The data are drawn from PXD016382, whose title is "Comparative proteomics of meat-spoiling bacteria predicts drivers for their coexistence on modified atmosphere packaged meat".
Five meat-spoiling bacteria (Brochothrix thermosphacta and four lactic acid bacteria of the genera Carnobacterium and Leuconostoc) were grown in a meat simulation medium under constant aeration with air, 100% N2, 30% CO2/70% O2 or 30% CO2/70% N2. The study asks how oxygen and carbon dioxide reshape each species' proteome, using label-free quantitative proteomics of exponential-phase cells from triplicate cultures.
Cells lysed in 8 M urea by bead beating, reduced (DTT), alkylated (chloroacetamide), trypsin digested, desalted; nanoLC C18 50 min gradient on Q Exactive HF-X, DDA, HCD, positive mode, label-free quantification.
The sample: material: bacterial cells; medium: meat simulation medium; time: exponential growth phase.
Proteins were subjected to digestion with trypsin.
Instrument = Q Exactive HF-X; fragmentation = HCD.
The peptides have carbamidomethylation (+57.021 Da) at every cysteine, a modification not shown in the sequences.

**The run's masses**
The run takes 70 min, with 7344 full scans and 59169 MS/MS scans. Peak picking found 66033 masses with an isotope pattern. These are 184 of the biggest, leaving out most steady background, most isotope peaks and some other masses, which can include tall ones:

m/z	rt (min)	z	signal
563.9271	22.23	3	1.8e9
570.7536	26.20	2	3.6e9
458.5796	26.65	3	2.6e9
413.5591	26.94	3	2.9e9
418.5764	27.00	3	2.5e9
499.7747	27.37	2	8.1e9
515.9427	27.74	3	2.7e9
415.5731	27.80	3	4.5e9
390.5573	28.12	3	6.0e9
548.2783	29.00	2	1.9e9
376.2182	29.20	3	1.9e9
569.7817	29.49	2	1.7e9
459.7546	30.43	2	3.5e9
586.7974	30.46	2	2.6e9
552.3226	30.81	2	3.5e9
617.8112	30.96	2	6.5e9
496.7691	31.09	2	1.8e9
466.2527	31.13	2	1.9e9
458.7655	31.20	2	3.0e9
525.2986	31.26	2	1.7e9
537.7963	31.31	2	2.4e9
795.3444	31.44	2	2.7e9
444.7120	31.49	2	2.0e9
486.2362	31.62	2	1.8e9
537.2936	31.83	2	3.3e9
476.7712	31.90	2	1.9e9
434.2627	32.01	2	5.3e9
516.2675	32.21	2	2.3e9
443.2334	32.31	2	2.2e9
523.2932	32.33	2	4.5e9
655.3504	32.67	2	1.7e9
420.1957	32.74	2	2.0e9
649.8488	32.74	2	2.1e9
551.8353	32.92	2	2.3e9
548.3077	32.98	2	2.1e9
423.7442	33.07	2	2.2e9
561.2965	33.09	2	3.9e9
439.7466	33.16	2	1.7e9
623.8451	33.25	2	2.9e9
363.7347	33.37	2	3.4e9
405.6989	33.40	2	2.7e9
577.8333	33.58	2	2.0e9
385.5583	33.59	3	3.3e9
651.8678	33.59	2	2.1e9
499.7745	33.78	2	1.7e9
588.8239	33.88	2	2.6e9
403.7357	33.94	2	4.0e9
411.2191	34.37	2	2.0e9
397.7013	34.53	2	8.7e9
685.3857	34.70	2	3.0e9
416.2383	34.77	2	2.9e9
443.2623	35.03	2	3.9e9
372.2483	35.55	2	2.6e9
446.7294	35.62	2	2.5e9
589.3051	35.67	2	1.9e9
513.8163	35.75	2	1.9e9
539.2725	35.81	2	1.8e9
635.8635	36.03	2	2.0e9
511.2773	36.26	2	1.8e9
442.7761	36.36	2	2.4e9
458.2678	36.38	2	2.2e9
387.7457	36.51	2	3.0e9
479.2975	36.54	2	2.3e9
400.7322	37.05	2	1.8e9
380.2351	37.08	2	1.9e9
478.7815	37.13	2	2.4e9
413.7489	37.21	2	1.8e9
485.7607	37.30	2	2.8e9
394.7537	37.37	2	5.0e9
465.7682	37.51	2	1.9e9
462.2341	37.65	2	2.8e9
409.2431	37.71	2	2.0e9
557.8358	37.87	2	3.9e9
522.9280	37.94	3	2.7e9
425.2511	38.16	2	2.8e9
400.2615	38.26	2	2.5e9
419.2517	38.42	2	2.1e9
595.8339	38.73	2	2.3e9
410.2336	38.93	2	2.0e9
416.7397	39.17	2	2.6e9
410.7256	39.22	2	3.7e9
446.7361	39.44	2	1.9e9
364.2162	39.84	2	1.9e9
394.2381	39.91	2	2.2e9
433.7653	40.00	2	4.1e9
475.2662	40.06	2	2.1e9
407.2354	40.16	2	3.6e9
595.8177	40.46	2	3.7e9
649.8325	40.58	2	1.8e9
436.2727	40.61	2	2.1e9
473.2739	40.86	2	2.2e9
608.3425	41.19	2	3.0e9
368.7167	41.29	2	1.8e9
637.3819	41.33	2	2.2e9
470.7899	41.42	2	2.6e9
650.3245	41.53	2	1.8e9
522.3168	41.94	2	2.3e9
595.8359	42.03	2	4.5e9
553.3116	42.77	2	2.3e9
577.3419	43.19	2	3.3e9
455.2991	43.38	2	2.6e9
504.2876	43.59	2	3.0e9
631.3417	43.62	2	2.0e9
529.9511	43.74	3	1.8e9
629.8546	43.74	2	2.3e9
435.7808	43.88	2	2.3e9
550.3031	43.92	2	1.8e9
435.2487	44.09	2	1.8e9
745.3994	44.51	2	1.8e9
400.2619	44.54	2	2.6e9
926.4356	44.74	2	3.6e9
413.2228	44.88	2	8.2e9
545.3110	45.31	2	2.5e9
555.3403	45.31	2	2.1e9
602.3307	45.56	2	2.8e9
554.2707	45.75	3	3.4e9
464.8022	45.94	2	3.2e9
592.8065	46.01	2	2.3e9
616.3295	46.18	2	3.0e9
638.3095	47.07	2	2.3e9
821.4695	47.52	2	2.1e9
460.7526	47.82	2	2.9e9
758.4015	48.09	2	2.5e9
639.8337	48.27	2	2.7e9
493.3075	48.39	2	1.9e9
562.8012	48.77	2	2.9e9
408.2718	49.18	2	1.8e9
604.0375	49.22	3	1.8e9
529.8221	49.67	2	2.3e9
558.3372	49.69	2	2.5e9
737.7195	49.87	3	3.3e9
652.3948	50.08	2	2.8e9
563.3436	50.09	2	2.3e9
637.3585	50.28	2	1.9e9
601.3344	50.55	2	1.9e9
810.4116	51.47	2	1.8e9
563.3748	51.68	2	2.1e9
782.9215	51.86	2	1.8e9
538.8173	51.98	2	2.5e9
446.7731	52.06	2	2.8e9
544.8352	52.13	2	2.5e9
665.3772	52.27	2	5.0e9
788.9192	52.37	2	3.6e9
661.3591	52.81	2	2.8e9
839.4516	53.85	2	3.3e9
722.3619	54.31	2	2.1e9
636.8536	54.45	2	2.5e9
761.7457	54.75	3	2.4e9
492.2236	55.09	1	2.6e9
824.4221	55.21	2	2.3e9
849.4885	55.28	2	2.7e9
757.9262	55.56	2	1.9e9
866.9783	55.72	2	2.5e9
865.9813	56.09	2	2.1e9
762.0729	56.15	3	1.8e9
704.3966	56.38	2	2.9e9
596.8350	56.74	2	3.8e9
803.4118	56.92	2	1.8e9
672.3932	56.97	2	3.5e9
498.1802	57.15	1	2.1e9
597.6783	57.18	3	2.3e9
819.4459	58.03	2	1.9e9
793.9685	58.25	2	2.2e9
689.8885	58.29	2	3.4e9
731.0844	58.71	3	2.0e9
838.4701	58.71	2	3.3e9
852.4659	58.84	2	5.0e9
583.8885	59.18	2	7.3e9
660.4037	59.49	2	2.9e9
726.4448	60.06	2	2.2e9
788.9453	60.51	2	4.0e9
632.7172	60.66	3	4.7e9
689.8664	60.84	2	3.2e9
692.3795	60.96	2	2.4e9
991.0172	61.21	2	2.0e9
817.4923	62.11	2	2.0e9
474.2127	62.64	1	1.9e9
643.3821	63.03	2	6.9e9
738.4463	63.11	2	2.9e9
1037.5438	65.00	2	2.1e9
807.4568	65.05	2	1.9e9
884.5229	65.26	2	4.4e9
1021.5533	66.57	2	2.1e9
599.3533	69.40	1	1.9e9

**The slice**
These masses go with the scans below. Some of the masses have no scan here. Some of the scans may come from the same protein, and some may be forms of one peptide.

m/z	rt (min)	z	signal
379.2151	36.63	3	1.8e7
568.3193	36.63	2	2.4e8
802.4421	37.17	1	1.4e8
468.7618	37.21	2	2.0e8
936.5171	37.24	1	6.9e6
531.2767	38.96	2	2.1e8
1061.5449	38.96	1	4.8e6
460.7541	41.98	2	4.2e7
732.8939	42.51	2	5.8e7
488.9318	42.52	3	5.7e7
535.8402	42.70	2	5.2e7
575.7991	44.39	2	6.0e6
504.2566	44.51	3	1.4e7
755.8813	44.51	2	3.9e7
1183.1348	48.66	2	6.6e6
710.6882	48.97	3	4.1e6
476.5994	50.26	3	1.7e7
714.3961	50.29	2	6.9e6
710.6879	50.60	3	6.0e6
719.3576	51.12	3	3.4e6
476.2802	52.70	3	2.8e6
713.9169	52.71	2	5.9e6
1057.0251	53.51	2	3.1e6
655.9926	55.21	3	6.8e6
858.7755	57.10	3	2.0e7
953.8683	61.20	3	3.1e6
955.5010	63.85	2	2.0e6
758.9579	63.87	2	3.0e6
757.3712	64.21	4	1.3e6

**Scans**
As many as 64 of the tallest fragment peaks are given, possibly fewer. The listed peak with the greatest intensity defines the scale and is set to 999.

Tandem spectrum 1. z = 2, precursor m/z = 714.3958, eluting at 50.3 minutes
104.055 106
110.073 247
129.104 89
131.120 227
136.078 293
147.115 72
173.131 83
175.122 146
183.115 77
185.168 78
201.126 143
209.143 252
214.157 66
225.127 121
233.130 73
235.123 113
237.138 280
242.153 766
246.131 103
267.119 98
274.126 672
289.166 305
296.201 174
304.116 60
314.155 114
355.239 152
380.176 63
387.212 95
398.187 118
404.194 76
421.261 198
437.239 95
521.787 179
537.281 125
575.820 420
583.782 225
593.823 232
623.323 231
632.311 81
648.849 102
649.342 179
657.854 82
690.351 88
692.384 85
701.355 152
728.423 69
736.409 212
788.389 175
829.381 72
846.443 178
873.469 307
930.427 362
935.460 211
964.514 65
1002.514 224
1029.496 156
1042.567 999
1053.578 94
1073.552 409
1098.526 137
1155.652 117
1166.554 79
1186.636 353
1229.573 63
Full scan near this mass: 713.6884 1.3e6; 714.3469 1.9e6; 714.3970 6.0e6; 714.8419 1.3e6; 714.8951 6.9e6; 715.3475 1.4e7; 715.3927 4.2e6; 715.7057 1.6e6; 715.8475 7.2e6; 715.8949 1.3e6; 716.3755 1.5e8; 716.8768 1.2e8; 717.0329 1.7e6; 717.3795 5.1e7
Top candidate: IQIAEHISDVFR
Confidence: 99%
Marked peaks: 110.073 -> imm H; 175.122 -> y(1); 214.157 -> a(2); 225.127 -> b(2)-NH3; 242.153 -> b(2); 355.239 -> b(3); 421.261 -> y(3); 437.239 -> y(7)^2; 537.281 -> y(9)^2; 593.823 -> y(10)^2; 623.323 -> y(5); 648.849 -> y(11)-H2O^2; 649.342 -> y(11)-NH3^2; 657.854 -> y(11)^2; 692.384 -> b(6); 736.409 -> y(6); 873.469 -> y(7); 1002.514 -> y(8); 1073.552 -> y(9); 1186.636 -> y(10)
Probably mixed in: VTMYFSPDDLNK, charge 2, m/z 715.35; its peaks: 147.115 -> y(1); 201.126 -> b(2); 701.355 -> y(6); 788.389 -> y(7); 935.460 -> y(8); 1098.526 -> y(9); 1229.573 -> y(10)

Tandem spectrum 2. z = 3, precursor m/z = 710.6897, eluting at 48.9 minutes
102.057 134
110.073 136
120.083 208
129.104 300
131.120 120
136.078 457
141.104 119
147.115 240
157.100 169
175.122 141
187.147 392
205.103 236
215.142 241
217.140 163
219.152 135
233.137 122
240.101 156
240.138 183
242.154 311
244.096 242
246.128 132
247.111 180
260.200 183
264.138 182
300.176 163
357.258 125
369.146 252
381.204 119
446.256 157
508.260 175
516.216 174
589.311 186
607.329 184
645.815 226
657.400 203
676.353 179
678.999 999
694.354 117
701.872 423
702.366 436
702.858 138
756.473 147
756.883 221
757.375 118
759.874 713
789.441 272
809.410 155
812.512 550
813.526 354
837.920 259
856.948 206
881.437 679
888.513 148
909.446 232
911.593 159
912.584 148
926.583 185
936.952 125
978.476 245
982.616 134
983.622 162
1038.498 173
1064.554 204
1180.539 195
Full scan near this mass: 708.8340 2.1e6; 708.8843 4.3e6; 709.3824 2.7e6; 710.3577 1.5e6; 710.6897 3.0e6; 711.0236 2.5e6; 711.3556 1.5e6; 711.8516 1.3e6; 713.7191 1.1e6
Top candidate: TMDKLPEYLETNTM[Oxidation]ADLK picked at isotope +1
Confidence: 90%
Marked peaks: 102.057 -> imm E; 129.104 -> y(1)-H2O; 136.078 -> imm Y; 147.115 -> y(1); 205.103 -> a(2); 260.200 -> y(2); 589.311 -> b(5); 694.354 -> y(6); 759.874 -> b(13)-H2O^2; 909.446 -> y(8); 978.476 -> b(8); 1038.498 -> y(9)

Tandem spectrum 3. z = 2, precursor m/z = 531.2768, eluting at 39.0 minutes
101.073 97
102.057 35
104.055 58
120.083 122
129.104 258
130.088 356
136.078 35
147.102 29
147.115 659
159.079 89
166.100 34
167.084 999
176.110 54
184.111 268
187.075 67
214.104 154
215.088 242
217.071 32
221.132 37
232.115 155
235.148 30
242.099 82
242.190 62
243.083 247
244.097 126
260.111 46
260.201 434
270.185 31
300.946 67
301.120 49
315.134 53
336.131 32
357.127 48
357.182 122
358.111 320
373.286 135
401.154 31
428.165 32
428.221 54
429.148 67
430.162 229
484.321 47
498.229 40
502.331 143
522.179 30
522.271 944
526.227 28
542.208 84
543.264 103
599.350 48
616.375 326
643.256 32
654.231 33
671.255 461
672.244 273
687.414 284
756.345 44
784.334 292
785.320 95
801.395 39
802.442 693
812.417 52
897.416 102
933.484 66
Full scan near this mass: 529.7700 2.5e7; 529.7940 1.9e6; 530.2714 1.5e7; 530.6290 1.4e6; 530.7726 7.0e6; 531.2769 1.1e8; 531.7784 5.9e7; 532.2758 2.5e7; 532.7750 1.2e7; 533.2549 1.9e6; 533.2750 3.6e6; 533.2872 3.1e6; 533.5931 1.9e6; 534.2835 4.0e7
Top candidate: QMDANEIIK
Confidence: 99%
Marked peaks: 101.073 -> a(1); 102.057 -> imm E; 104.055 -> imm M; 129.104 -> y(1)-H2O; 130.088 -> y(1)-NH3; 147.115 -> y(1); 159.079 -> internal DA-CO; 187.075 -> internal DA; 232.115 -> a(2); 242.099 -> b(2)-H2O; 242.190 -> y(2)-H2O; 243.083 -> b(2)-NH3; 244.097 -> internal NE; 260.111 -> b(2); 260.201 -> y(2); 301.120 -> internal DAN; 315.134 -> internal ANE; 357.127 -> b(3)-H2O; 357.182 -> internal NEI; 358.111 -> b(3)-NH3; 373.286 -> y(3); 428.165 -> b(4)-H2O; 428.221 -> internal ANEI; 429.148 -> b(4)-NH3; 430.162 -> internal DANE; 484.321 -> y(4)-H2O; 502.331 -> y(4); 522.271 -> parent-H2O^2; 542.208 -> b(5)-H2O; 599.350 -> y(5)-NH3; 616.375 -> y(5); 671.255 -> b(6)-H2O; 672.244 -> b(6)-NH3; 687.414 -> y(6); 784.334 -> b(7)-H2O; 785.320 -> b(7)-NH3; 802.442 -> y(7); 933.484 -> y(8)

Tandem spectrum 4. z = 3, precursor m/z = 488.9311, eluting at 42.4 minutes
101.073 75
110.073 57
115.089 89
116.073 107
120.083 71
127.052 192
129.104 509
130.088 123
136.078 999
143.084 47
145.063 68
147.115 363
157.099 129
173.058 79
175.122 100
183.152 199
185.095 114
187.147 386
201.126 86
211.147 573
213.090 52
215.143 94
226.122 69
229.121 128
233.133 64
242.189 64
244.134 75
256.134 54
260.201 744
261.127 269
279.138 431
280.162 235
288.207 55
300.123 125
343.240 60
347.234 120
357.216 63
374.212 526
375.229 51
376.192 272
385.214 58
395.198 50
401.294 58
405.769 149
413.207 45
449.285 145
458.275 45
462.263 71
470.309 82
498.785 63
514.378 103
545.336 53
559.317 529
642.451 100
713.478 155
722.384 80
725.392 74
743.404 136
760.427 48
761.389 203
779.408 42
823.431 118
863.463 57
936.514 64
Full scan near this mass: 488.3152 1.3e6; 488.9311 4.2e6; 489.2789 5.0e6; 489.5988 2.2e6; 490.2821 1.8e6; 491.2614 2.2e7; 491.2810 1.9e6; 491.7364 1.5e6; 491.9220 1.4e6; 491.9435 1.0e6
Top candidate: GDLDKITYPDSIK
Confidence: 99%
Marked peaks: 129.104 -> y(1)-H2O; 130.088 -> y(1)-NH3; 136.078 -> imm Y; 145.063 -> a(2); 147.115 -> y(1); 173.058 -> b(2); 242.189 -> y(2)-H2O; 256.134 -> b(5)-H2O^2; 260.201 -> y(2); 280.162 -> y(5)^2; 300.123 -> internal PDS; 343.240 -> internal KIT; 347.234 -> y(3); 357.216 -> internal LDK; 413.207 -> internal PDSI; 462.263 -> y(4); 559.317 -> y(5); 722.384 -> y(6); 725.392 -> b(7)-H2O; 743.404 -> b(7); 823.431 -> y(7); 936.514 -> y(8)

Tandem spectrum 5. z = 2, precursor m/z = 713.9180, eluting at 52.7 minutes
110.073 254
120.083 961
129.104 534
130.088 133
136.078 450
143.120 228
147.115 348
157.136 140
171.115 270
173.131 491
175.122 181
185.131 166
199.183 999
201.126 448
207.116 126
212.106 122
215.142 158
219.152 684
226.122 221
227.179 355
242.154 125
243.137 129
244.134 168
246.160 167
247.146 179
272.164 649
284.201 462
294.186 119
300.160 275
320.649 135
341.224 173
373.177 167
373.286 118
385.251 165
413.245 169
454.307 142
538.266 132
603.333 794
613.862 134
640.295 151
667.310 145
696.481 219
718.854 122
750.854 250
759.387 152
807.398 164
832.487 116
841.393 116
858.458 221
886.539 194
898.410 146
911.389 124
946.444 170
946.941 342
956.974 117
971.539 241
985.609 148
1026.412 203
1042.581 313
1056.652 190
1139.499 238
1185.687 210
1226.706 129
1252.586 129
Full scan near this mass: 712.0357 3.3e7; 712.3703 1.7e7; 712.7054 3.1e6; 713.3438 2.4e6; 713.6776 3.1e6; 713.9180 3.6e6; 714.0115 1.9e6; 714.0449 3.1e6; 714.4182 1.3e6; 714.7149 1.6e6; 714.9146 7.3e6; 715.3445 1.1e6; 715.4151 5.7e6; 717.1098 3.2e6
Top candidate: SIALALVNHDVFK
Confidence: 99%
Marked peaks: 110.073 -> imm H; 120.083 -> imm F; 129.104 -> y(1)-H2O; 130.088 -> y(1)-NH3; 147.115 -> y(1); 173.131 -> a(2); 201.126 -> b(2); 272.164 -> b(3); 284.201 -> internal ALV; 294.186 -> y(2); 385.251 -> b(4); 613.862 -> y(11)^2; 759.387 -> y(6); 858.458 -> y(7); 971.539 -> y(8); 1042.581 -> y(9); 1226.706 -> y(11)
Probably mixed in: DKEAVDELAVLVK, charge 2, m/z 714.91; its peaks: 244.134 -> b(2); 373.177 -> b(3); 886.539 -> y(8); 985.609 -> y(9); 1185.687 -> y(11)

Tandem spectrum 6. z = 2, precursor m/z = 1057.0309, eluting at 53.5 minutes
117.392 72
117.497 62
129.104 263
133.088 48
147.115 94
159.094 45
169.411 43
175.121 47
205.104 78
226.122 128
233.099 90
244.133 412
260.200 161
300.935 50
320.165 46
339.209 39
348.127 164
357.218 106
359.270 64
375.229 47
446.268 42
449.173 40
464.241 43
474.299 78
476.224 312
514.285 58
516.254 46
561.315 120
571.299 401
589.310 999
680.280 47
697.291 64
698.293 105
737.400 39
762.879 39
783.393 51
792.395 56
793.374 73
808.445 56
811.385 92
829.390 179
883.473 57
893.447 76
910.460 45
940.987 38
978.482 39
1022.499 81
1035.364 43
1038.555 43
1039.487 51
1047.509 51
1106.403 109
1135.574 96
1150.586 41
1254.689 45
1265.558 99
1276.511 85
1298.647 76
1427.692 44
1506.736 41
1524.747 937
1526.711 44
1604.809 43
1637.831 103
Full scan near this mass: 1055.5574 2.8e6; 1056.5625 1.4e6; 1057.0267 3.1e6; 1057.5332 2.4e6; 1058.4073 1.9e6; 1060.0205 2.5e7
Top candidate: TMDKLPEYLETNTMADLK
Confidence: 99%
Marked peaks: 129.104 -> y(1)-H2O; 147.115 -> y(1); 205.104 -> a(2); 233.099 -> b(2); 244.133 -> internal DK; 260.200 -> y(2); 348.127 -> b(3); 357.218 -> y(3)-H2O; 375.229 -> y(3); 446.268 -> y(4); 476.224 -> b(4); 561.315 -> a(5); 571.299 -> b(5)-H2O; 589.310 -> b(5); 762.879 -> y(13)^2; 883.473 -> y(15)^2; 893.447 -> y(8); 940.987 -> y(16)^2; 978.482 -> b(8); 1022.499 -> y(9); 1135.574 -> y(10); 1298.647 -> y(11); 1427.692 -> y(12); 1506.736 -> y(13)-H2O; 1524.747 -> y(13); 1637.831 -> y(14)

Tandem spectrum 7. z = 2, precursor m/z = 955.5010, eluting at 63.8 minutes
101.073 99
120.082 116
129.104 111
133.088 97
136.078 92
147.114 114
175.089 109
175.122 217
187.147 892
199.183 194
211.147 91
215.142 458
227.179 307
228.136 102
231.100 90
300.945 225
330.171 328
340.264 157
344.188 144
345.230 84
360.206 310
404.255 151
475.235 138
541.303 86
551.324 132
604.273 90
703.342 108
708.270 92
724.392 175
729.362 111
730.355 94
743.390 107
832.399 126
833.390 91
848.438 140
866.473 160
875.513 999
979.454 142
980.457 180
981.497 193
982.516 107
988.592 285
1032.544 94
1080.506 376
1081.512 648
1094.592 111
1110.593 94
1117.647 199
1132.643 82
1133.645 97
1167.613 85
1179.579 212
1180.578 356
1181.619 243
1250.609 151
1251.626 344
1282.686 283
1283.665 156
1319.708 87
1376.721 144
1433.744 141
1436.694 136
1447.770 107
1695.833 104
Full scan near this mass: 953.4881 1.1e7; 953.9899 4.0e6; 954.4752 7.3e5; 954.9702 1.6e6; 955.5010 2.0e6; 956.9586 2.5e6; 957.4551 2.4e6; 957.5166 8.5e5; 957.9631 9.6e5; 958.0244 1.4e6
Top candidate: TIDFGGW[Oxidation]ELPVQFSGIK
Confidence: 90%
Marked peaks: 101.073 -> imm Q; 120.082 -> imm F; 129.104 -> y(1)-H2O; 147.114 -> y(1); 187.147 -> a(2); 215.142 -> b(2); 330.171 -> b(3); 404.255 -> y(4); 551.324 -> y(5); 848.438 -> y(15)^2; 875.513 -> y(8); 988.592 -> y(9); 1117.647 -> y(10); 1319.708 -> y(11); 1376.721 -> y(12); 1433.744 -> y(13); 1695.833 -> y(15)

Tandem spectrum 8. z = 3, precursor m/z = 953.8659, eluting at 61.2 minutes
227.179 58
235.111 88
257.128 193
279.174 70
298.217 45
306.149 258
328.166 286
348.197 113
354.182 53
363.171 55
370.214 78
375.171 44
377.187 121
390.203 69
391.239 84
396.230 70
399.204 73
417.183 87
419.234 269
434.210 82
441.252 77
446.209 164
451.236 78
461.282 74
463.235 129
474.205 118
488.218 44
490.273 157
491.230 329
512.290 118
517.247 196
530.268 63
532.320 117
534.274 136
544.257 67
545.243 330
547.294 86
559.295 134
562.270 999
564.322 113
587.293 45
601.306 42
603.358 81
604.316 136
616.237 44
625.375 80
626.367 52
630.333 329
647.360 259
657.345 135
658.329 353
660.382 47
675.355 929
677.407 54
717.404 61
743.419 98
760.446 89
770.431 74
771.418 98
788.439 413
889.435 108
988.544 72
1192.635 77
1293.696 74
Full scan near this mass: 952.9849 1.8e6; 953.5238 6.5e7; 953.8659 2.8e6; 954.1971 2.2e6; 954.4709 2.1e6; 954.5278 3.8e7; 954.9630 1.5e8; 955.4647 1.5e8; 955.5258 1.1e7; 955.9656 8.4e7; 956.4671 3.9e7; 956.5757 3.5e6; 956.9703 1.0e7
Top candidate: no reliable match

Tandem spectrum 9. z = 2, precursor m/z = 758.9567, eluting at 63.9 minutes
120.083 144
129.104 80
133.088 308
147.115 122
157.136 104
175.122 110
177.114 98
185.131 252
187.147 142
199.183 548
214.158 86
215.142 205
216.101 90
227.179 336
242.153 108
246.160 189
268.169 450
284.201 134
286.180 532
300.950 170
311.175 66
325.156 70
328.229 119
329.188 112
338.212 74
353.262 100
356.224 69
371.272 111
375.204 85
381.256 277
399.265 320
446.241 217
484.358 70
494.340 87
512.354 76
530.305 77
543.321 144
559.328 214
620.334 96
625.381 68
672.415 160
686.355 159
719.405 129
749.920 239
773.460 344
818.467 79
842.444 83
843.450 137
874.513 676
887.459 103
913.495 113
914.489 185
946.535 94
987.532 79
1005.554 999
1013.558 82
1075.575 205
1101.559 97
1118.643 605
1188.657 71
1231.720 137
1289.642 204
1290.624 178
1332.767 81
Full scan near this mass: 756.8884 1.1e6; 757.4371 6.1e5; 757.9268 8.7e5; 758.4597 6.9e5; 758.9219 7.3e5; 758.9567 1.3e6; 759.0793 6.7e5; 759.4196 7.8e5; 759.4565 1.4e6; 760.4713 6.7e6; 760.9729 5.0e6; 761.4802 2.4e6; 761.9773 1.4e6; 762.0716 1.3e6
Top candidate: IATLLMTTLIAEAR
Confidence: 99%
Marked peaks: 157.136 -> a(2); 175.122 -> y(1); 185.131 -> b(2); 187.147 -> internal TL-CO; 199.183 -> internal LL-CO; 215.142 -> internal TL; 227.179 -> internal LL; 246.160 -> y(2); 268.169 -> b(3)-H2O; 286.180 -> b(3); 328.229 -> internal TLL; 371.272 -> a(4); 375.204 -> y(3); 381.256 -> b(4)-H2O; 399.265 -> b(4); 446.241 -> y(4); 484.358 -> a(5); 494.340 -> b(5)-H2O; 512.354 -> b(5); 559.328 -> y(5); 625.381 -> b(6)-H2O; 672.415 -> y(6); 773.460 -> y(7); 874.513 -> y(8); 1005.554 -> y(9); 1118.643 -> y(10); 1231.720 -> y(11); 1332.767 -> y(12)
Probably mixed in: QSLIEQVVSSLGEK, charge 2, m/z 758.92; its peaks: 147.115 -> y(1); 216.101 -> b(2); 329.188 -> b(3); 620.334 -> y(6); 719.405 -> y(7); 946.535 -> y(9); 1075.575 -> y(10)

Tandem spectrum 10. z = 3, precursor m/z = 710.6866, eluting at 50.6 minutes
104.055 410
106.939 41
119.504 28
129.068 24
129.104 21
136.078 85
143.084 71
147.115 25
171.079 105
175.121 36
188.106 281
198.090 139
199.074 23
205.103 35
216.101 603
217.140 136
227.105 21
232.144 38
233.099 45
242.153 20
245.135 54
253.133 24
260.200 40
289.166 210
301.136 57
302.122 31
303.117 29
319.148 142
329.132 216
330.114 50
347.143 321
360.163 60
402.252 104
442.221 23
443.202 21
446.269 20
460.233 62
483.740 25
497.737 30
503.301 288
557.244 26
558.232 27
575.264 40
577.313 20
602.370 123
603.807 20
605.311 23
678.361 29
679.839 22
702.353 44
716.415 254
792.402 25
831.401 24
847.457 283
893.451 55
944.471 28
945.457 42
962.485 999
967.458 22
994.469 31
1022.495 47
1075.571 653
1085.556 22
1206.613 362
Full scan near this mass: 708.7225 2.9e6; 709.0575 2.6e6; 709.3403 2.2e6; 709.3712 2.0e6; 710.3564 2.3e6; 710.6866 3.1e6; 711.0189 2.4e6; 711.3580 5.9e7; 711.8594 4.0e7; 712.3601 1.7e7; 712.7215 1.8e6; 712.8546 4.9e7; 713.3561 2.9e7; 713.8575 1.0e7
Top candidate: TM[Oxidation]DKLPEYLETNTMADLK picked at isotope +1
Confidence: 60%
Lower-ranked matches: TMDKLP[Oxidation]EYLETNTMADLK picked at isotope +1, 25%
These differ only in where the modification sits.
Marked peaks (first sequence): 104.055 -> imm M; 129.104 -> y(1)-H2O; 136.078 -> imm Y; 147.115 -> y(1); 260.200 -> y(2); 446.269 -> y(4); 497.737 -> b(8)^2; 577.313 -> y(5); 678.361 -> y(6); 702.353 -> b(6); 792.402 -> y(7); 831.401 -> b(7); 893.451 -> y(8); 994.469 -> b(8); 1022.495 -> y(9)

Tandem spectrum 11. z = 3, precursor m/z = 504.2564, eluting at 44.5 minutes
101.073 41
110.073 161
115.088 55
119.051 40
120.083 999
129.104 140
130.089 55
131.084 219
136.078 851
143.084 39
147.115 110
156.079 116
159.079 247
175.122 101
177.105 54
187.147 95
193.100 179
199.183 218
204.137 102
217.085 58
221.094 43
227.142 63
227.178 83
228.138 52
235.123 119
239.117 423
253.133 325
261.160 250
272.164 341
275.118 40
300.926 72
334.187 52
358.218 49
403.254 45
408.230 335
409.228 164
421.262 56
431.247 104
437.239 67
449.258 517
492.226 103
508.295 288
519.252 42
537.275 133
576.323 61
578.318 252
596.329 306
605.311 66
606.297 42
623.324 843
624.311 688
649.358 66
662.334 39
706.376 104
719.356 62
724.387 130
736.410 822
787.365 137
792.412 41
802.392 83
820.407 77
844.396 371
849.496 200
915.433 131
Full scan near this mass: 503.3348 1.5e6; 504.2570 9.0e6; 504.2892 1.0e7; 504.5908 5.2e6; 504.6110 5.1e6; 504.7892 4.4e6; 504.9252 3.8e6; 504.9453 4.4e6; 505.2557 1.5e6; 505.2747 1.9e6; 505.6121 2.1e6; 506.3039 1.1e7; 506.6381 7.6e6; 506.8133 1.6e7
Top candidate: HTPIFAGYSEFGGK
Confidence: 99%
Marked peaks: 110.073 -> imm H; 120.083 -> imm F; 129.104 -> y(1)-H2O; 130.089 -> y(1)-NH3; 131.084 -> y(3)^2; 136.078 -> imm Y; 147.115 -> y(1); 193.100 -> internal GY-CO; 204.137 -> y(2); 217.085 -> internal SE; 221.094 -> internal GY; 239.117 -> b(2); 261.160 -> y(3); 334.187 -> b(6)^2; 358.218 -> internal PIF; 408.230 -> y(4); 421.262 -> a(4); 431.247 -> b(4)-H2O; 449.258 -> b(4); 537.275 -> y(5); 578.318 -> b(5)-H2O; 596.329 -> b(5); 606.297 -> y(6)-H2O; 624.311 -> y(6); 649.358 -> b(6)-H2O; 706.376 -> b(7)-H2O; 724.387 -> b(7); 844.396 -> y(8); 915.433 -> y(9)
Probably mixed in: SAIIDVYAR, charge 2, m/z 504.29; its peaks: 159.079 -> b(2); 175.122 -> y(1); 272.164 -> b(3); 409.228 -> y(3); 508.295 -> y(4); 623.324 -> y(5); 736.410 -> y(6); 849.496 -> y(7)

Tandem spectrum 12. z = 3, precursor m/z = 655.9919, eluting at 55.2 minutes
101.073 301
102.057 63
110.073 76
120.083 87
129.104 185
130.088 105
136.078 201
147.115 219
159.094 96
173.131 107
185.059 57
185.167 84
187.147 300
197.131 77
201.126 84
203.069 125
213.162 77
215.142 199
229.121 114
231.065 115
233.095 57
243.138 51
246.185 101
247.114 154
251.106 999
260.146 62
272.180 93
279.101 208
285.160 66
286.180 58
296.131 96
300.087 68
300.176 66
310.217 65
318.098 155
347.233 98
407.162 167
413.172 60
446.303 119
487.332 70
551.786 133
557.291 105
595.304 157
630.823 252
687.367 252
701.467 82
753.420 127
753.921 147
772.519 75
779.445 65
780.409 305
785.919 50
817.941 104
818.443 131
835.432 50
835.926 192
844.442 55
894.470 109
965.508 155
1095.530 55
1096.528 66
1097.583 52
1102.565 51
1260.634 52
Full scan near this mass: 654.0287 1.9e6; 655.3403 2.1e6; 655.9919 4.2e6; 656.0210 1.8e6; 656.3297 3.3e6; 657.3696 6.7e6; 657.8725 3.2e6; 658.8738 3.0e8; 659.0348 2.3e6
Top candidate: DYQWLASHADAFDVTVK
Confidence: 99%
Marked peaks: 101.073 -> imm Q; 110.073 -> imm H; 120.083 -> imm F; 129.104 -> y(1)-H2O; 130.088 -> y(1)-NH3; 136.078 -> imm Y; 147.115 -> y(1); 159.094 -> imm W; 173.131 -> internal VT-CO; 201.126 -> internal VT; 215.142 -> y(4)-NH3^2; 246.185 -> y(2); 251.106 -> a(2); 272.180 -> internal WL-CO; 279.101 -> b(2); 300.176 -> internal WL; 347.233 -> y(3); 407.162 -> b(3); 446.303 -> y(4); 551.786 -> y(10)^2; 595.304 -> y(11)^2; 630.823 -> y(12)^2; 687.367 -> y(13)^2; 779.445 -> y(7); 780.409 -> y(14)^2; 835.432 -> y(15)-H2O^2; 835.926 -> y(15)-NH3^2; 844.442 -> y(15)^2; 894.470 -> y(8); 965.508 -> y(9); 1102.565 -> y(10); 1260.634 -> y(12)

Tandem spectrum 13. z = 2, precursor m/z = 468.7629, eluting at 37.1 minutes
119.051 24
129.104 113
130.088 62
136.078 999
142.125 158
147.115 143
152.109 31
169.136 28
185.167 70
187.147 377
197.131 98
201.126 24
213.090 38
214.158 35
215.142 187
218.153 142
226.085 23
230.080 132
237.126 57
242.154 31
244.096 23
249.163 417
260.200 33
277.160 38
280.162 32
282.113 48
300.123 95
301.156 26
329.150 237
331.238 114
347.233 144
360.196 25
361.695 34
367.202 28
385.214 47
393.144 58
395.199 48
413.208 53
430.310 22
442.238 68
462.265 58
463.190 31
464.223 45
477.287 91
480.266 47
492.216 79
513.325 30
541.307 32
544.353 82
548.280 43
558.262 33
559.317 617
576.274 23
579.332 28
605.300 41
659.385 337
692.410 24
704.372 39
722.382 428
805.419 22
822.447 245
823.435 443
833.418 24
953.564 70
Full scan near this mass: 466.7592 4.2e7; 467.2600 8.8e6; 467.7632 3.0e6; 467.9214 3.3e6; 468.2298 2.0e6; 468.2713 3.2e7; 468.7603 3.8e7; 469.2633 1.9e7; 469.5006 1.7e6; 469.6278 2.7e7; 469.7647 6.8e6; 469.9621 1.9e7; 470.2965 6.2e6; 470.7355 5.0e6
Compared with scan 4, the neutral mass is about 528.26 Da lighter. The peaks in common include that scan's y(1), y(2), y(3), y(4), y(5), y(5)^2, y(6) and y(7). Moved by the same mass: scan 4's b(7) to 215.142 (b(2) here).
Top candidate: ITYPDSIK
Confidence: 99%
Marked peaks: 129.104 -> y(1)-H2O; 130.088 -> y(1)-NH3; 136.078 -> imm Y; 147.115 -> y(1); 187.147 -> a(2); 197.131 -> b(2)-H2O; 201.126 -> internal SI; 213.090 -> internal PD; 215.142 -> b(2); 260.200 -> y(2); 280.162 -> y(5)^2; 282.113 -> internal PDS-H2O; 300.123 -> internal PDS; 347.233 -> y(3); 360.196 -> b(3)-H2O; 361.695 -> y(6)^2; 413.208 -> internal PDSI; 462.265 -> y(4); 463.190 -> internal YPDS; 541.307 -> y(5)-H2O; 559.317 -> y(5); 704.372 -> y(6)-H2O; 722.382 -> y(6); 805.419 -> y(7)-H2O; 823.435 -> y(7)
Probably mixed in: LYDNVIAK, charge 2, m/z 468.27; its peaks: 218.153 -> y(2); 277.160 -> b(2); 331.238 -> y(3); 430.310 -> y(4); 544.353 -> y(5); 605.300 -> b(5); 659.385 -> y(6); 822.447 -> y(7)

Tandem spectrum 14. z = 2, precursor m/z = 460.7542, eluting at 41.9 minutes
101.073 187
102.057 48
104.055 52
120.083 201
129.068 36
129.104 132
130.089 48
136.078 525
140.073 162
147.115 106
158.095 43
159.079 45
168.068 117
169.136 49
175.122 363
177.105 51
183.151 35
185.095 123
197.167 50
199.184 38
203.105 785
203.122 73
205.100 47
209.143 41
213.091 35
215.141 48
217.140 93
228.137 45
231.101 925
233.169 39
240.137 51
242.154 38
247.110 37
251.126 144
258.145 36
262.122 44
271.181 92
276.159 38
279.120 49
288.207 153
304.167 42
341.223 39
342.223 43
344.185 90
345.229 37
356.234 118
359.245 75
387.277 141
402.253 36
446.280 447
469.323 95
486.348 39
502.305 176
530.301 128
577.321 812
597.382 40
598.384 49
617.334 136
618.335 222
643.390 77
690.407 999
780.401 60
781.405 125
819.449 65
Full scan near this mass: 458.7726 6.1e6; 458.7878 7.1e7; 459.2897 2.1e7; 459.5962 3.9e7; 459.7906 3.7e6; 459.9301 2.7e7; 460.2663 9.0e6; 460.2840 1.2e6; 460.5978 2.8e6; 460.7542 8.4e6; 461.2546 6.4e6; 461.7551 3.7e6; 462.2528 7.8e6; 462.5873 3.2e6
Top candidate: TEIMSALR
Confidence: 99%
Marked peaks: 102.057 -> imm E; 104.055 -> imm M; 158.095 -> y(1)-NH3; 159.079 -> internal SA; 175.122 -> y(1); 203.105 -> a(2); 213.091 -> b(2)-H2O; 231.101 -> b(2); 271.181 -> y(2)-NH3; 288.207 -> y(2); 342.223 -> y(3)-NH3; 344.185 -> b(3); 359.245 -> y(3); 446.280 -> y(4); 577.321 -> y(5); 690.407 -> y(6); 819.449 -> y(7)

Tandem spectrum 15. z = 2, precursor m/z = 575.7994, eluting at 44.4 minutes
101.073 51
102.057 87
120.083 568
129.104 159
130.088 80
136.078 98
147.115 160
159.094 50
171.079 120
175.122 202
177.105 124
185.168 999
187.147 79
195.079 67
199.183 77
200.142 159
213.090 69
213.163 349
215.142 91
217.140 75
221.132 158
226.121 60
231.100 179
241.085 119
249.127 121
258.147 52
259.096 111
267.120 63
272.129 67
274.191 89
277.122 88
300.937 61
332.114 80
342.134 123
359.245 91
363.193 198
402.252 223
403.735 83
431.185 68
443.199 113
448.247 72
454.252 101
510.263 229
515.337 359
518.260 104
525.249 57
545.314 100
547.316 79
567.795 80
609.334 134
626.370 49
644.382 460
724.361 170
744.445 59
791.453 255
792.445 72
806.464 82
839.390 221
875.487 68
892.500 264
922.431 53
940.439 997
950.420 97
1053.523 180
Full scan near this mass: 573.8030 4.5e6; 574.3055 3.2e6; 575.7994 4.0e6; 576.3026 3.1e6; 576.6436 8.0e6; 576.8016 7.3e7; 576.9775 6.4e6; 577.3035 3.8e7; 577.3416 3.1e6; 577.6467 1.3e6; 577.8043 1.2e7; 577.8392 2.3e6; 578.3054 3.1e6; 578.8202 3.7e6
Top candidate: EETFEIQVR
Confidence: 99%
Marked peaks: 101.073 -> imm Q; 102.057 -> a(1); 120.083 -> imm F; 175.122 -> y(1); 231.100 -> a(2); 241.085 -> b(2)-H2O; 259.096 -> b(2); 274.191 -> y(2); 342.134 -> b(3)-H2O; 402.252 -> y(3); 515.337 -> y(4); 626.370 -> y(5)-H2O; 644.382 -> y(5); 791.453 -> y(6); 892.500 -> y(7)

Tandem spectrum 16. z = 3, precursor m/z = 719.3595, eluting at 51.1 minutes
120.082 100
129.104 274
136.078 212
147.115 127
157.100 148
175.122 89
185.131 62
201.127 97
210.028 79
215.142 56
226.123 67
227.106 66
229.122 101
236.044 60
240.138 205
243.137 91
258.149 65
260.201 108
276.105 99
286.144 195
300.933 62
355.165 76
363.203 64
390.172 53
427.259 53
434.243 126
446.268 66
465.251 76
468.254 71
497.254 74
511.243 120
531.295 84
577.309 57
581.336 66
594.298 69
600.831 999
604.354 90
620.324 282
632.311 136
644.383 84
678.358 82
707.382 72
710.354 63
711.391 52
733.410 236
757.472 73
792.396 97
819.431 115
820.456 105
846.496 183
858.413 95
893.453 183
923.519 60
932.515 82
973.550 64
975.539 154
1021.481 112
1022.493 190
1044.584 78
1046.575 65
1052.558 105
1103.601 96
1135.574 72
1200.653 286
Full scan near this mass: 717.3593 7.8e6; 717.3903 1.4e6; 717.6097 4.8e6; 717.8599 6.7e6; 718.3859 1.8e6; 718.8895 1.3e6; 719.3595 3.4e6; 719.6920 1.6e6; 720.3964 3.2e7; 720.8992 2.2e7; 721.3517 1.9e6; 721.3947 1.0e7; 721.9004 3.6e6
Relative to scan 6, this peptide measures about 43.01 Da heavier. Recurring here: scan 6's y(1), y(2), y(4), y(8), y(9) and y(10). Shifted by that mass: scan 6's b(2) to 276.105, b(5) to 632.311, b(8) to 1021.481.
Top candidate: [Carbamyl]-TMDKLPEYLETNTMADLK
Confidence: 80%
Marked peaks: 129.104 -> y(1)-H2O; 136.078 -> imm Y; 147.115 -> y(1); 260.201 -> y(2); 276.105 -> b(2); 390.172 -> internal PEY; 446.268 -> y(4); 511.243 -> b(8)^2; 577.309 -> y(5); 632.311 -> b(5); 678.358 -> y(6); 792.396 -> y(7); 858.413 -> b(7); 893.453 -> y(8); 1021.481 -> b(8); 1022.493 -> y(9); 1135.574 -> y(10)

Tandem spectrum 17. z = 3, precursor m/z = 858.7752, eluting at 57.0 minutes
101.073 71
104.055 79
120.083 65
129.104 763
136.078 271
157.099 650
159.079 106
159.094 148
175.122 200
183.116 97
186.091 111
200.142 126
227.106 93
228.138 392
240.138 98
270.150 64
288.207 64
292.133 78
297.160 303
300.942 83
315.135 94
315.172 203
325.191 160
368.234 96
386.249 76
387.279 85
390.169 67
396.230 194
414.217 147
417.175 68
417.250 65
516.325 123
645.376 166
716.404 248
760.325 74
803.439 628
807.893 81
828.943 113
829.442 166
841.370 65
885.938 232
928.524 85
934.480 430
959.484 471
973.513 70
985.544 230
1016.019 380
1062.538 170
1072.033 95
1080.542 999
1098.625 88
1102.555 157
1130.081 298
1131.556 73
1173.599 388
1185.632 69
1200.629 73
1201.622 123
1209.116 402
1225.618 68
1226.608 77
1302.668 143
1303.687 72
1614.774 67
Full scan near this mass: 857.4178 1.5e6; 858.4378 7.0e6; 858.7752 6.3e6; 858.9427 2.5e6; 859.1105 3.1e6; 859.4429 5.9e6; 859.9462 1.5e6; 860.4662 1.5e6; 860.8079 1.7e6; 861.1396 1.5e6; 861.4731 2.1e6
Top candidate: GVASVELFRPEYYQMSAEEVIR picked at isotope +1
Confidence: 99%
Marked peaks: 101.073 -> imm Q; 104.055 -> imm M; 120.083 -> imm F; 129.104 -> a(2); 136.078 -> imm Y; 157.099 -> b(2); 159.079 -> internal AS; 175.122 -> y(1); 200.142 -> a(3); 227.106 -> internal PE; 228.138 -> b(3); 288.207 -> y(2); 292.133 -> internal YQ; 297.160 -> b(4)-H2O; 315.172 -> b(4); 387.279 -> y(3); 390.169 -> internal PEY; 396.230 -> b(5)-H2O; 516.325 -> y(4); 716.404 -> y(6); 803.439 -> b(8); 807.893 -> y(13)^2; 885.938 -> b(15)^2; 934.480 -> y(8); 959.484 -> y(15)^2; 1016.019 -> y(16)^2; 1062.538 -> y(9); 1072.033 -> y(17)-NH3^2; 1080.542 -> y(17)^2; 1130.081 -> y(18)^2; 1173.599 -> y(19)^2; 1185.632 -> b(11); 1209.116 -> y(20)^2; 1225.618 -> y(10); 1614.774 -> y(13)

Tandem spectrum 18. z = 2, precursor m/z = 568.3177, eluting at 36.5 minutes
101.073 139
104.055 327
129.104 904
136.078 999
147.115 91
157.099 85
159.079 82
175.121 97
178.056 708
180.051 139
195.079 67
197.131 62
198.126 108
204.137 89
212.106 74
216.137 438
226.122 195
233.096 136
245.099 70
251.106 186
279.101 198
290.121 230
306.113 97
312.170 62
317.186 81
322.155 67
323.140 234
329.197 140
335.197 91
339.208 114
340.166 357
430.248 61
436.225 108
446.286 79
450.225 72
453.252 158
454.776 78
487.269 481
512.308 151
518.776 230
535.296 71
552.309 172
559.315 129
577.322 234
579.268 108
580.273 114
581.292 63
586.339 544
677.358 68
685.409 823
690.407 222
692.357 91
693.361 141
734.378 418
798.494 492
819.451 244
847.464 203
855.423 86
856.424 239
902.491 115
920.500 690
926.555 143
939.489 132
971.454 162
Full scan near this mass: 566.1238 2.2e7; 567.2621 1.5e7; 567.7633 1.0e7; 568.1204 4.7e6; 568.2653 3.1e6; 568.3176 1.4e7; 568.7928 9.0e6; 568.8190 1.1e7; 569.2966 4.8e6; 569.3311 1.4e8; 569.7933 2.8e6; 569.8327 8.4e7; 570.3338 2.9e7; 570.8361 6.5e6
Relative to scan 14, the neutral mass is about 215.13 Da heavier. Recurring here: that scan's y(1), y(5), y(6) and y(7). Moved by the same mass: scan 14's b(3) to 559.315 (b(5) here).
Top candidate: SKTEIMSALR
Confidence: 99%
Marked peaks: 104.055 -> imm M; 175.121 -> y(1); 198.126 -> b(2)-H2O; 216.137 -> b(2); 317.186 -> b(3); 559.315 -> b(5); 577.322 -> y(5); 690.407 -> y(6); 819.451 -> y(7); 902.491 -> y(8)-H2O; 920.500 -> y(8)
Probably mixed in: YDYLEDTSK, charge 2, m/z 567.26; its peaks: 147.115 -> y(1); 279.101 -> b(2); 335.197 -> y(3); 450.225 -> y(4); 579.268 -> y(5); 692.357 -> y(6); 855.423 -> y(7)

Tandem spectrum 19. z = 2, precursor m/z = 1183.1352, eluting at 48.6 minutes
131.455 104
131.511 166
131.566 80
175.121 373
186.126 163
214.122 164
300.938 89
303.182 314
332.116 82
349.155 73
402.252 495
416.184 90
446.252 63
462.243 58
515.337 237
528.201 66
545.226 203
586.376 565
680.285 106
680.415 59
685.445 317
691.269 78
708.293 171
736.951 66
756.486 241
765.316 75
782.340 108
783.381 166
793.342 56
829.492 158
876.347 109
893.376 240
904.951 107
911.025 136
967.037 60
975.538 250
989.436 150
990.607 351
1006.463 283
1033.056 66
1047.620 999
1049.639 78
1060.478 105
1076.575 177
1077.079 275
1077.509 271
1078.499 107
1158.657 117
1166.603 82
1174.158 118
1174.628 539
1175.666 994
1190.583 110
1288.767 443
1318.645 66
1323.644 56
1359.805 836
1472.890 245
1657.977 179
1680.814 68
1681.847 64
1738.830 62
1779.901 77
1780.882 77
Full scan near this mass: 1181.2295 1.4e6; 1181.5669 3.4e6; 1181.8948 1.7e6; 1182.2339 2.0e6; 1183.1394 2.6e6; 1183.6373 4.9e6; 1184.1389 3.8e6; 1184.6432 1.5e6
Top candidate: NVSDEYGQIAIQGPHAVAIVQR
Confidence: 99%
Marked peaks: 175.121 -> y(1); 186.126 -> a(2); 214.122 -> b(2); 303.182 -> y(2); 332.116 -> internal SDE; 349.155 -> internal YGQ; 402.252 -> y(3); 416.184 -> b(4); 462.243 -> internal YGQI; 515.337 -> y(4); 528.201 -> b(5)-NH3; 545.226 -> b(5); 586.376 -> y(5); 685.445 -> y(6); 691.269 -> b(6)-NH3; 708.293 -> b(6); 736.951 -> y(14)^2; 756.486 -> y(7); 765.316 -> b(7); 829.492 -> y(16)^2; 876.347 -> b(8)-NH3; 893.376 -> b(8); 911.025 -> y(17)^2; 967.037 -> y(18)-NH3^2; 975.538 -> y(18)^2; 989.436 -> b(9)-NH3; 990.607 -> y(9); 1006.463 -> b(9); 1033.056 -> y(19)^2; 1047.620 -> y(10); 1060.478 -> b(10)-NH3; 1076.575 -> y(20)^2; 1077.079 -> y(20)^2 iso1; 1077.509 -> b(10); 1158.657 -> y(11)-NH3; 1174.628 -> parent-NH3^2; 1190.583 -> b(11); 1288.767 -> y(12); 1318.645 -> b(12); 1359.805 -> y(13); 1472.890 -> y(14); 1657.977 -> y(16); 1680.814 -> b(16); 1779.901 -> b(17)

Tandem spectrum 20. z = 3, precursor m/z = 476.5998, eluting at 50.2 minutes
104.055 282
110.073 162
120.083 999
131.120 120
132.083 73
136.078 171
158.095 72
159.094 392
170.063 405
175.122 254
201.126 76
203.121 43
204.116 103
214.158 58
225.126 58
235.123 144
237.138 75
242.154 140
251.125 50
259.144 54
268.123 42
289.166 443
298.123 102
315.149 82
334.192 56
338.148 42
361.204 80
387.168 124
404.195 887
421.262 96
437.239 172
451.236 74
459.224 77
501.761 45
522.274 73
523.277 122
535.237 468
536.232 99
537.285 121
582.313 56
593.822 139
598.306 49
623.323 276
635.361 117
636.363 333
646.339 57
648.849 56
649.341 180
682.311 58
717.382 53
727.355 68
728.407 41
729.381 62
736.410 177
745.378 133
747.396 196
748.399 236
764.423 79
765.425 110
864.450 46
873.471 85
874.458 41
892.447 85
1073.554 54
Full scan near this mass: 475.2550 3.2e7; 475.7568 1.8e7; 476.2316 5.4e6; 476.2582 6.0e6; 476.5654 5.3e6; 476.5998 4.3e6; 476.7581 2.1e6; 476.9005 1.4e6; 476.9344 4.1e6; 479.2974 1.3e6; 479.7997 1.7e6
Same neutral mass as scan 1, in a different charge state and at about the same time. Shared peaks include that scan's y(3), y(5), y(6), y(7), y(7)^2, y(9), y(9)^2 and y(10)^2.
Top candidate: IQIAEHISDVFR
Confidence: 99%
Marked peaks: 110.073 -> imm H; 120.083 -> imm F; 158.095 -> y(1)-NH3; 175.122 -> y(1); 214.158 -> a(2); 225.126 -> b(2)-NH3; 242.154 -> b(2); 338.148 -> internal AEH; 421.262 -> y(3); 437.239 -> y(7)^2; 451.236 -> internal IAEH; 501.761 -> y(8)^2; 537.285 -> y(9)^2; 593.822 -> y(10)^2; 623.323 -> y(5); 648.849 -> y(11)-H2O^2; 649.341 -> y(11)-NH3^2; 736.410 -> y(6); 873.471 -> y(7); 1073.554 -> y(9)

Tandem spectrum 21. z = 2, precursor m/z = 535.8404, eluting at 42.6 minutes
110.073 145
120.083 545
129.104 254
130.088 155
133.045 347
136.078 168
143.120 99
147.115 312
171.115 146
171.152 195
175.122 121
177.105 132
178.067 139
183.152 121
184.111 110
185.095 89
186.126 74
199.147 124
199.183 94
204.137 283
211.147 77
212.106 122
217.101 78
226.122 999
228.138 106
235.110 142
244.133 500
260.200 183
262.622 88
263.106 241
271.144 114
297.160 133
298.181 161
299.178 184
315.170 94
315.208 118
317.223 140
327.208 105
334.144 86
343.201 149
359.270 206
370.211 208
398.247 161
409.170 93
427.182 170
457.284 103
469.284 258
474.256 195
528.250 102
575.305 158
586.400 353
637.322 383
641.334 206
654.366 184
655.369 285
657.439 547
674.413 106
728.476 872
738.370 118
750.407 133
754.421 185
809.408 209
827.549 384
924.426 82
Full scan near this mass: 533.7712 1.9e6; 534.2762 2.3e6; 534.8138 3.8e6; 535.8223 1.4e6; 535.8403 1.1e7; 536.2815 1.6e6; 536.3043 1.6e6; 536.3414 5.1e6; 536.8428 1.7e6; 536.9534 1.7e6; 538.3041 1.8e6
Top candidate: GSVVAAGAVVIK
Confidence: 99%
Marked peaks: 129.104 -> y(1)-H2O; 130.088 -> y(1)-NH3; 147.115 -> y(1); 226.122 -> b(3)-H2O; 228.138 -> internal GAV; 244.133 -> b(3); 260.200 -> y(2); 271.144 -> internal AAGA; 299.178 -> internal VAAG; 315.208 -> a(4); 327.208 -> internal GAVV; 343.201 -> b(4); 359.270 -> y(3); 586.400 -> y(6); 657.439 -> y(7); 728.476 -> y(8); 827.549 -> y(9)

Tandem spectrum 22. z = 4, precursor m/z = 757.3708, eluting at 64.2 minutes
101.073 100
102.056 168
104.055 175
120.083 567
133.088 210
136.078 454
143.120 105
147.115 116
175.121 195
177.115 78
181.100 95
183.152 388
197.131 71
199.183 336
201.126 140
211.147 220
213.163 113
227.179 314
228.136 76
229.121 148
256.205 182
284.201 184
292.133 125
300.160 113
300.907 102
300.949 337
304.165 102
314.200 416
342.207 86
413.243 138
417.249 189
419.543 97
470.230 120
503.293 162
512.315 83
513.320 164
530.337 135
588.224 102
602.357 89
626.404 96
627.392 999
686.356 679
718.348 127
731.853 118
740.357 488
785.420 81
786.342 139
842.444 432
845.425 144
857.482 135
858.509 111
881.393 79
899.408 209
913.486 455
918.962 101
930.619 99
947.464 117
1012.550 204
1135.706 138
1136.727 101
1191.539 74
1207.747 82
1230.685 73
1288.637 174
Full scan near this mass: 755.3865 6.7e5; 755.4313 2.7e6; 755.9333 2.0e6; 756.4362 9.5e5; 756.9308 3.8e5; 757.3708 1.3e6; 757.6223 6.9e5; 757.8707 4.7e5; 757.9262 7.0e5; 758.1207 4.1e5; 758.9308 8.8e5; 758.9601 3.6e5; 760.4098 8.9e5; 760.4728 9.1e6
Top candidate: LDDEDPTLYQFPIPIGSDETEPLLER with an aluminium ion in place of three protons (+23.958 Da) (unlocalised)
Confidence: 40%
Marked peaks: 101.073 -> imm Q; 102.056 -> imm E; 120.083 -> imm F; 136.078 -> imm Y; 175.121 -> y(1); 201.126 -> a(2); 229.121 -> b(2); 304.165 -> y(2); 314.200 -> y(5)^2; 417.249 -> y(3); 530.337 -> y(4); 588.224 -> b(5); 627.392 -> y(5); 731.853 -> y(13)-NH3^2; 740.357 -> y(13)^2; 845.425 -> y(15)^2; 857.482 -> y(7); 881.393 -> b(8)-H2O; 899.408 -> b(8); 918.962 -> y(16)^2

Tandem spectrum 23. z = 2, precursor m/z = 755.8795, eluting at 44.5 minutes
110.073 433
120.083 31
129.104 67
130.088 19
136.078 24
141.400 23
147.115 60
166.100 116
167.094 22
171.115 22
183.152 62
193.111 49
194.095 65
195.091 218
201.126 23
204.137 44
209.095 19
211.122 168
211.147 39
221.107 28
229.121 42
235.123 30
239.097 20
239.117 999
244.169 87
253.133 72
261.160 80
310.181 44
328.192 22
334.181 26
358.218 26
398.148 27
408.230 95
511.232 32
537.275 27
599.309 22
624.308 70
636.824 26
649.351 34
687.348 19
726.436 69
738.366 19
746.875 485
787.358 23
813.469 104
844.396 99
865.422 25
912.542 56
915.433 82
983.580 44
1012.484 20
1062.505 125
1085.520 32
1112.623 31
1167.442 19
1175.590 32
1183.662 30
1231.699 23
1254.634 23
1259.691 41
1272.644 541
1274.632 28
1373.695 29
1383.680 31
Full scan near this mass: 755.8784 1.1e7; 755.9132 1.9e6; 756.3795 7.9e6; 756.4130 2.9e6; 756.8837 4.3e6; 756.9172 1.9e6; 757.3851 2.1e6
The same neutral mass as scan 11, at another charge and at about the same time. Shared peaks include that scan's y(1), y(2), y(3), y(4), y(5), y(6), y(8) and y(9).
Top candidate: HTPIFAGYSEFGGK
Confidence: 99%
Marked peaks: 110.073 -> imm H; 120.083 -> imm F; 129.104 -> y(1)-H2O; 130.088 -> y(1)-NH3; 136.078 -> imm Y; 147.115 -> y(1); 183.152 -> internal PI-CO; 204.137 -> y(2); 211.122 -> a(2); 211.147 -> internal PI; 221.107 -> b(2)-H2O; 239.117 -> b(2); 261.160 -> y(3); 358.218 -> internal PIF; 408.230 -> y(4); 537.275 -> y(5); 624.308 -> y(6); 636.824 -> y(12)^2; 649.351 -> b(6)-H2O; 687.348 -> y(13)^2; 746.875 -> parent-H2O^2; 844.396 -> y(8); 915.433 -> y(9); 1062.505 -> y(10); 1085.520 -> b(10)-H2O; 1175.590 -> y(11); 1254.634 -> y(12)-H2O; 1272.644 -> y(12); 1373.695 -> y(13)
Probably mixed in: EVVAEAVSPAAAAAVR, charge 2, m/z 755.93; its peaks: 229.121 -> b(2); 328.192 -> b(3); 599.309 -> b(6); 726.436 -> y(8); 813.469 -> y(9); 912.542 -> y(10); 983.580 -> y(11); 1112.623 -> y(12); 1183.662 -> y(13)

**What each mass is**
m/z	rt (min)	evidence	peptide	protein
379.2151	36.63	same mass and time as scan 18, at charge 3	SKTEIMSALR	dapD
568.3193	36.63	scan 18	SKTEIMSALR	dapD
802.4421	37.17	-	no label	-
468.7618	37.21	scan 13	ITYPDSIK	dapD
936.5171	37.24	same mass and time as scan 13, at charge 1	ITYPDSIK	dapD
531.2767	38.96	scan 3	QMDANEIIK	dapD
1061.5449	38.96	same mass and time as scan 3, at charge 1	QMDANEIIK	dapD
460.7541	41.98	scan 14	TEIMSALR	dapD
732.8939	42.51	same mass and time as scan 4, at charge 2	GDLDKITYPDSIK	dapD
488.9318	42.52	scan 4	GDLDKITYPDSIK	dapD
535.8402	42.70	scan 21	GSVVAAGAVVIK	dapD
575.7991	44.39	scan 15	EETFEIQVR	gcvT
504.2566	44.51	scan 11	HTPIFAGYSEFGGK	gcvT
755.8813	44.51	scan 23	HTPIFAGYSEFGGK	gcvT
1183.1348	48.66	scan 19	NVSDEYGQIAIQGPHAVAIVQR	gcvT
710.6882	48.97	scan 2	TMDKLPEYLETNTM[Oxidation]ADLK picked at isotope +1	Sugar phosphate isomerase/epimerase (A0A1D2LHV8)
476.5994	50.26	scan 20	IQIAEHISDVFR	Knr4/Smi1-like domain-containing protein (A0A1D2L6H6)
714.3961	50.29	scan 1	IQIAEHISDVFR	Knr4/Smi1-like domain-containing protein (A0A1D2L6H6)
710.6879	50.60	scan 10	TM[Oxidation]DKLPEYLETNTMADLK picked at isotope +1 (site uncertain)	Sugar phosphate isomerase/epimerase (A0A1D2LHV8)
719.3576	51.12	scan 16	[Carbamyl]-TMDKLPEYLETNTMADLK (uncertain)	Sugar phosphate isomerase/epimerase (A0A1D2LHV8), if the peptide is right
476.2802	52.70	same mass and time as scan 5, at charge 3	SIALALVNHDVFK	gcvT
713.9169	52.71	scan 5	SIALALVNHDVFK	gcvT
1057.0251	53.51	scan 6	TMDKLPEYLETNTMADLK	Sugar phosphate isomerase/epimerase (A0A1D2LHV8)
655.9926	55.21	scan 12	DYQWLASHADAFDVTVK	gcvT
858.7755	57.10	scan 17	GVASVELFRPEYYQMSAEEVIR picked at isotope +1	Sugar phosphate isomerase/epimerase (A0A1D2LHV8)
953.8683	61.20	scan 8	no label	-
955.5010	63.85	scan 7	TIDFGGW[Oxidation]ELPVQFSGIK	gcvT
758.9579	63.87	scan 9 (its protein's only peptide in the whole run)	IATLLMTTLIAEAR	N-acetyltransferase (A0A1D2L9X4) (rests on one peptide)
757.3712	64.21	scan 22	LDDEDPTLYQFPIPIGSDETEPLLER with an aluminium ion in place of three protons (+23.958 Da) (unlocalised) (only a guess)	Knr4/Smi1-like domain-containing protein (A0A1D2L6H6), if the peptide is right

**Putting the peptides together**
- Scans 2, 6, 10 and 17: 2 peptides of Sugar phosphate isomerase/epimerase (CNY62_11325, A0A1D2LHV8). These scans cover residues 35-52 and 241-262 of its 276 residues. Scan 16 may belong here too.
- Scans 3, 4, 13, 14, 18 and 21: 6 peptides of 2,3,4,5-tetrahydropyridine-2,6-dicarboxylate N-acetyltransferase (dapD, A0A1D2KYQ9). These scans cover residues 3-11, 28-40, 189-200 and 225-234 of its 236 residues.
- Scans 5, 7, 11, 12, 15, 19 and 23: 6 peptides of Aminomethyltransferase (gcvT, A0A2X0S375). These scans cover residues 6-36, 122-160 and 324-345 of its 363 residues.